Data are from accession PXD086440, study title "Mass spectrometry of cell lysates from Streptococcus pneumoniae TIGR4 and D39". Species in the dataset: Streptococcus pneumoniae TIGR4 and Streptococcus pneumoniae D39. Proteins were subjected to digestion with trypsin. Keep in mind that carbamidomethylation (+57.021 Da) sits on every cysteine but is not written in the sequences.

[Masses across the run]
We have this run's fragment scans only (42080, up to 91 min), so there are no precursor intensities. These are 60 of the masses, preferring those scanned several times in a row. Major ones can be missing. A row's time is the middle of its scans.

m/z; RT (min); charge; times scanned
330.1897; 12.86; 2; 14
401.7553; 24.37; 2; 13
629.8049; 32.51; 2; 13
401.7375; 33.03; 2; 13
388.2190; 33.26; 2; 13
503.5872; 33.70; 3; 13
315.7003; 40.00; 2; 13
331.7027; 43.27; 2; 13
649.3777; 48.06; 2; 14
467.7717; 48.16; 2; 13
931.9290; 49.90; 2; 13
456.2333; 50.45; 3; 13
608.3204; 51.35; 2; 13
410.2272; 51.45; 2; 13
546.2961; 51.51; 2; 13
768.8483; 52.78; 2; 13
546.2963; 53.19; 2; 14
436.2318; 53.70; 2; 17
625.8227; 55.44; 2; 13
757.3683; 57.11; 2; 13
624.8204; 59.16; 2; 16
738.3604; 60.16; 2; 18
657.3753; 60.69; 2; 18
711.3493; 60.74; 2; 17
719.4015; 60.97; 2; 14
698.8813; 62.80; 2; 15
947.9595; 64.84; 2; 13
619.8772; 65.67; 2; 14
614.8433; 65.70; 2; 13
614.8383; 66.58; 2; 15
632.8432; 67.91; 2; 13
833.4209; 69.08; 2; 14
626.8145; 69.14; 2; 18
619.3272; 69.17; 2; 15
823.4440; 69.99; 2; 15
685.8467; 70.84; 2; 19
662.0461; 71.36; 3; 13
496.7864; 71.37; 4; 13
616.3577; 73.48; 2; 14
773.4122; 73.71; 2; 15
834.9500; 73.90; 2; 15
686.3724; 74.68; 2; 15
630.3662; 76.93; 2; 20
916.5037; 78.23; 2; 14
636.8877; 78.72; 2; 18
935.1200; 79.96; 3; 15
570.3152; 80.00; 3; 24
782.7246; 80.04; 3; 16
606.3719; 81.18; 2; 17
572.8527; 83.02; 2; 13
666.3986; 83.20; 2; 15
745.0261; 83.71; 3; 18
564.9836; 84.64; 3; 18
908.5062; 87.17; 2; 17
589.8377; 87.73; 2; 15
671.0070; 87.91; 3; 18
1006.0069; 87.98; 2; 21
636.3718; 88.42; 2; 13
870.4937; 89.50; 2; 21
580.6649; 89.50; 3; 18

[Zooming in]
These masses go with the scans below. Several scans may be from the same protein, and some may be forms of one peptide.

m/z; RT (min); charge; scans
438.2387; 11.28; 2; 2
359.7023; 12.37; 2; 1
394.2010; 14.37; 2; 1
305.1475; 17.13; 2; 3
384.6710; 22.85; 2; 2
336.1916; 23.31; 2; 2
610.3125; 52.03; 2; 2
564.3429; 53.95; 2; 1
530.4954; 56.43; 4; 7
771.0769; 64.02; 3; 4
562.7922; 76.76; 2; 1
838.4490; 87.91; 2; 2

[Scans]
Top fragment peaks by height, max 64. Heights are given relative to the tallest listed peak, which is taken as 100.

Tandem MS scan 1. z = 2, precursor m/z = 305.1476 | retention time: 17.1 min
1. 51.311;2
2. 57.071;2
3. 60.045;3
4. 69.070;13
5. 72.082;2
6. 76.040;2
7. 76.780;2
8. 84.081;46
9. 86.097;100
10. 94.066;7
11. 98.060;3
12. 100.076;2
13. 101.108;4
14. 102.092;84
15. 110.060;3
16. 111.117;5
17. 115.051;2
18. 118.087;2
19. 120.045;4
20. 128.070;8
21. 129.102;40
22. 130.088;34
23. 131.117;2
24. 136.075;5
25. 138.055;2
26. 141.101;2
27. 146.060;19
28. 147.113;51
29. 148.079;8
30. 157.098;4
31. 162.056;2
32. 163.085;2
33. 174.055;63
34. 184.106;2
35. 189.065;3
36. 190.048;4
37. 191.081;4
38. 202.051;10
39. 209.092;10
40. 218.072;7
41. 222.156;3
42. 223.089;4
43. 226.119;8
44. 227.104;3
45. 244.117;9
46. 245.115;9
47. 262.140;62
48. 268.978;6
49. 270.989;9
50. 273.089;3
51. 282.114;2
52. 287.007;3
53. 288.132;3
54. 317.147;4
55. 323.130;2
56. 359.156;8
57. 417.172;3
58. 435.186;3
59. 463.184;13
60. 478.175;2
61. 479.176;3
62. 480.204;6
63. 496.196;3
Proposed sequence: unidentified

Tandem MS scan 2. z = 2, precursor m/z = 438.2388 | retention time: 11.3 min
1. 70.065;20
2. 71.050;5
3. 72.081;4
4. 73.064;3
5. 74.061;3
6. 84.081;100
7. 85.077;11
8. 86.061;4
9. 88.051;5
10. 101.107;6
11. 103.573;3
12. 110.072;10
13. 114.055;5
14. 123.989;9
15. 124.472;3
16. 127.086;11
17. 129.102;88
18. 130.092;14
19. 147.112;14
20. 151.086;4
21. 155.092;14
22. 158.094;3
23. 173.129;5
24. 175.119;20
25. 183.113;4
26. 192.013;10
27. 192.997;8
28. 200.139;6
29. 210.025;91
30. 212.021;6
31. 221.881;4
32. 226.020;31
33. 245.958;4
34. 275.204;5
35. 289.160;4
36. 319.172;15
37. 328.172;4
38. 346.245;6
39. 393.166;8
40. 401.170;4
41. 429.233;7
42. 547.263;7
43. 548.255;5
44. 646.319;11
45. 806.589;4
Proposed sequence: KTVSGNNR (prob. 90%)
Peak annotations:
175.12: y1
289.16: y2
547.26: y5
646.32: y6
158.09: y1-NH3
101.11: a1
429.23: p-H2O++
72.08: imm. V
74.06: imm. T
84.08: imm. K-NH3

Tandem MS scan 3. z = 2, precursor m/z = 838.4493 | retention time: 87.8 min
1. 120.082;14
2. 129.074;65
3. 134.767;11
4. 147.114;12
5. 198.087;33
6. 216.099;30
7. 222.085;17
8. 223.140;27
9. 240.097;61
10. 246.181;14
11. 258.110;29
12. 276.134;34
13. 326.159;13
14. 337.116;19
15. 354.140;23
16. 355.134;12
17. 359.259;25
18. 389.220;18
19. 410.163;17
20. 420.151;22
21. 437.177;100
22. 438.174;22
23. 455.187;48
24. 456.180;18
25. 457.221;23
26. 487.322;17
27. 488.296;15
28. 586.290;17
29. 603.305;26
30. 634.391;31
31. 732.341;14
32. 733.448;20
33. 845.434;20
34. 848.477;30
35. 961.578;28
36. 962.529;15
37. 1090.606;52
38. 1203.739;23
Proposed sequence: EQNTIEIDVFQLVK (prob. 95%)
Peak annotations:
147.11: y1
246.18: y2
359.26: y3
487.32: y4
634.39: y5
733.45: y6
848.48: y7
961.58: y8
1090.61: y9
258.11: b2
586.29: b5
240.10: b2-H2O
354.14: b3-H2O
455.19: b4-H2O
456.18: b4-NH3
198.09: int NT-H2O
216.10: int NT
276.13: int FQ
389.22: int FQL
120.08: imm. F

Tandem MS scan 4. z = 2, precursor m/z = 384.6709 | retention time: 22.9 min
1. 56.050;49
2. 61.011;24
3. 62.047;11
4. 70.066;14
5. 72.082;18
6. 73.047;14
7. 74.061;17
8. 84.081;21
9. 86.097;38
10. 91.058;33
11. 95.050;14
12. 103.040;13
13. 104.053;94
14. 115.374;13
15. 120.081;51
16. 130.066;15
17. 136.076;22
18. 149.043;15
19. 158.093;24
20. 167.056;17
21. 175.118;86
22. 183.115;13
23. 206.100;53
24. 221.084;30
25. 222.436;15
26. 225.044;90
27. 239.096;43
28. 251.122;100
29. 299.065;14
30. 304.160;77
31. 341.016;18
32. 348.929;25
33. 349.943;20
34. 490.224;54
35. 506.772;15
Proposed sequence: unknown

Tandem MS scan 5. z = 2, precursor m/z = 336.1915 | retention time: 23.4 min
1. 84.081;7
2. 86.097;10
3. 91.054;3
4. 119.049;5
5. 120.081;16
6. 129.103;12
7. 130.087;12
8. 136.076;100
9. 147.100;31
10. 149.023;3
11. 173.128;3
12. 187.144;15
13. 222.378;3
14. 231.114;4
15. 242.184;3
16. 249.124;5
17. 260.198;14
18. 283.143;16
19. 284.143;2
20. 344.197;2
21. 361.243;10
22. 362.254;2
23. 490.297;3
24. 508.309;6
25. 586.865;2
Proposed sequence: no peptide assigned

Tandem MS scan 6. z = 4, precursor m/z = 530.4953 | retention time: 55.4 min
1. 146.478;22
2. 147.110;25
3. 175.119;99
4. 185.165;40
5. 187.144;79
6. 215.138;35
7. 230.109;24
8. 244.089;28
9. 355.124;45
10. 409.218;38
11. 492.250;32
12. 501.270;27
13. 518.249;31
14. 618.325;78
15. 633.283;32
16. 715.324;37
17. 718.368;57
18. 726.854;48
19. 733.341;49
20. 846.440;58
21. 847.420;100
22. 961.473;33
Proposed sequence: none found

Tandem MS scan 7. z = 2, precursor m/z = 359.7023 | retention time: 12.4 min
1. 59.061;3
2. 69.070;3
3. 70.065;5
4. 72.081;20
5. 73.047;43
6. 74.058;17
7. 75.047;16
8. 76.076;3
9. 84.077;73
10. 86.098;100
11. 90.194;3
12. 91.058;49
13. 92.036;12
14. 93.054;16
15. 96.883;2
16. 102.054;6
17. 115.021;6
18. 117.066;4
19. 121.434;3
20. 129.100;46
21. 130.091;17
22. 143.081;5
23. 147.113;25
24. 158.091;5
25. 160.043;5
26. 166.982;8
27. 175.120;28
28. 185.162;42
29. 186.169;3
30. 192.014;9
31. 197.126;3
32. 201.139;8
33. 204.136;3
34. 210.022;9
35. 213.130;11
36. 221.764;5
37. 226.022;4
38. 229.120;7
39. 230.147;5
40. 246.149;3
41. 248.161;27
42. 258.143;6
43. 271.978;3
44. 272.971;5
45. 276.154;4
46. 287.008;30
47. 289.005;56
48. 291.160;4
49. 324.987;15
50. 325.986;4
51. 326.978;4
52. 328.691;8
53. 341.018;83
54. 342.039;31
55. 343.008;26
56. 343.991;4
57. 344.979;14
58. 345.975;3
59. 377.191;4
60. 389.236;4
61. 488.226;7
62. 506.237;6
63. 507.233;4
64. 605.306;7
Proposed sequence: no confident match

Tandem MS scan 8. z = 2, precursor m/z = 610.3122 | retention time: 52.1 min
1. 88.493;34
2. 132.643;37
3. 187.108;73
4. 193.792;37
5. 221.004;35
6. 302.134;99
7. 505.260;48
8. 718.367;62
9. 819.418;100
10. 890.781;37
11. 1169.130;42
Proposed sequence: VSDVTTLEEAR (prob. 90%)
Peak annotations:
718.37: y6
819.42: y7
187.11: b2
302.13: b3

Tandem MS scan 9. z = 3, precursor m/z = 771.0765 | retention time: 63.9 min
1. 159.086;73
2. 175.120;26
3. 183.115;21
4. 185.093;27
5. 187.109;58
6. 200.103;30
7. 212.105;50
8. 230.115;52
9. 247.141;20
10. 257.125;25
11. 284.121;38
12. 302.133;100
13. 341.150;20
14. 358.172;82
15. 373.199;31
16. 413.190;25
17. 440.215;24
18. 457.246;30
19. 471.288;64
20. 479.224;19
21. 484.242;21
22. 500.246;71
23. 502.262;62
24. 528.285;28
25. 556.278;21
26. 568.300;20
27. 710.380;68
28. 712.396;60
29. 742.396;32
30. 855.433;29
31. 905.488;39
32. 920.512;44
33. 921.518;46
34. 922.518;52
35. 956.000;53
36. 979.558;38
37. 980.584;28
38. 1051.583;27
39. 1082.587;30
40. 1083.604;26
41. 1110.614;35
Proposed sequence: VSDVTTLEEARPAISPSSPNIK (prob. 60%) or VSDVTTLEEARPAISPSSPNLK (prob. 30%)
Peak annotations, taking the likeliest candidate:
471.29: y4
742.40: y7
1110.61: y11
905.49: y17++
956.00: y18++
187.11: b2
302.13: b3
284.12: b3-H2O
484.24: b5-H2O

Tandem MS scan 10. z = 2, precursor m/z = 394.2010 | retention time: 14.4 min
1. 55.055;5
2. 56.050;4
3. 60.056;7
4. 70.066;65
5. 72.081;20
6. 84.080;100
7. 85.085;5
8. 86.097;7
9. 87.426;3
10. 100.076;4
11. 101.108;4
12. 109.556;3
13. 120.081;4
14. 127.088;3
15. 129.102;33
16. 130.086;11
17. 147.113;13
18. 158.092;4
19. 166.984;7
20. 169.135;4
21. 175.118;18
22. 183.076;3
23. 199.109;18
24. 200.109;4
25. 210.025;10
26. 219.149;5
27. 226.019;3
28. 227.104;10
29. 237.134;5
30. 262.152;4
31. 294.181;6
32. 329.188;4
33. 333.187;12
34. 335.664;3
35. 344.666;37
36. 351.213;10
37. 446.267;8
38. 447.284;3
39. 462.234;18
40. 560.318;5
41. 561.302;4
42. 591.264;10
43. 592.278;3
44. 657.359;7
Proposed sequence: VPEEASR (prob. 99%)
Peak annotations:
175.12: y1
262.15: y2
333.19: y3
462.23: y4
591.26: y5
344.67: y6++
158.09: y1-NH3
335.66: y6-H2O++
169.14: a2
70.07: imm. P
72.08: imm. V

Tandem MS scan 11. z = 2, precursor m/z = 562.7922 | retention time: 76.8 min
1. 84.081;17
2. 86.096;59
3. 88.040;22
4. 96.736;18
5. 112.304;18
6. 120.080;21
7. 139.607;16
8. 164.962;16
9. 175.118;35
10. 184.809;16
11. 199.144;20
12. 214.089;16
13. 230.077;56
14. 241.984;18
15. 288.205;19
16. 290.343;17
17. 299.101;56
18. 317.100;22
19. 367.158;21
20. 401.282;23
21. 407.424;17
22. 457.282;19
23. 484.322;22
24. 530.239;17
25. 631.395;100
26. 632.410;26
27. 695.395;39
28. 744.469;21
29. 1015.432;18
Proposed sequence: DNSLFM(ox)LIR (prob. 99%)
Peak annotations:
175.12: y1
288.21: y2
401.28: y3
695.40: y5
230.08: b2
484.32: y4-CH4SO
631.40: y5-CH4SO
744.47: y6-CH4SO
299.10: b3-H2O
88.04: a1
86.10: imm. L/I
120.08: imm. F

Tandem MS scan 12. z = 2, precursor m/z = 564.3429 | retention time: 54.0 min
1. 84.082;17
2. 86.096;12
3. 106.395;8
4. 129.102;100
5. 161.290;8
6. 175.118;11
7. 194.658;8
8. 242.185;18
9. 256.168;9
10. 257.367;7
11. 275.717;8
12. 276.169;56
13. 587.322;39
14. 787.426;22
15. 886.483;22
Proposed sequence: IKVTVPVDTR (prob. 99%)
Peak annotations:
175.12: y1
276.17: y2
587.32: y5
787.43: y7
886.48: y8
242.19: b2
84.08: imm. K-NH3
86.10: imm. L/I

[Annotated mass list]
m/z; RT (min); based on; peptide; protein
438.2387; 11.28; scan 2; KTVSGNNR; rpmB
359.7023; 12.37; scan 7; unknown; -
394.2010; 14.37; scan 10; VPEEASR; cpsC
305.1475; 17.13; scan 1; unknown; -
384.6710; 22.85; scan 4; unknown; -
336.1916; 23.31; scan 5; unknown; -
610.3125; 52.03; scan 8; VSDVTTLEEAR; cpsC
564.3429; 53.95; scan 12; IKVTVPVDTR; cpsC
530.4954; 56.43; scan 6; unknown; -
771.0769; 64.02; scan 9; VSDVTTLEEARPAISPSSPNIK (I or L uncertain); cpsC
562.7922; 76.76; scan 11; DNSLFM(ox)LIR; malC
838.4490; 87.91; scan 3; EQNTIEIDVFQLVK; cpsC

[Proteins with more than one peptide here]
- Scans 3, 8, 9, 10 and 12: 5 peptides of Capsular polysaccharide biosynthesis protein CpsC (cpsC, Q97SJ6). These scans cover residues 3-16, 112-121, 131-137 and 156-177 of its 230 residues.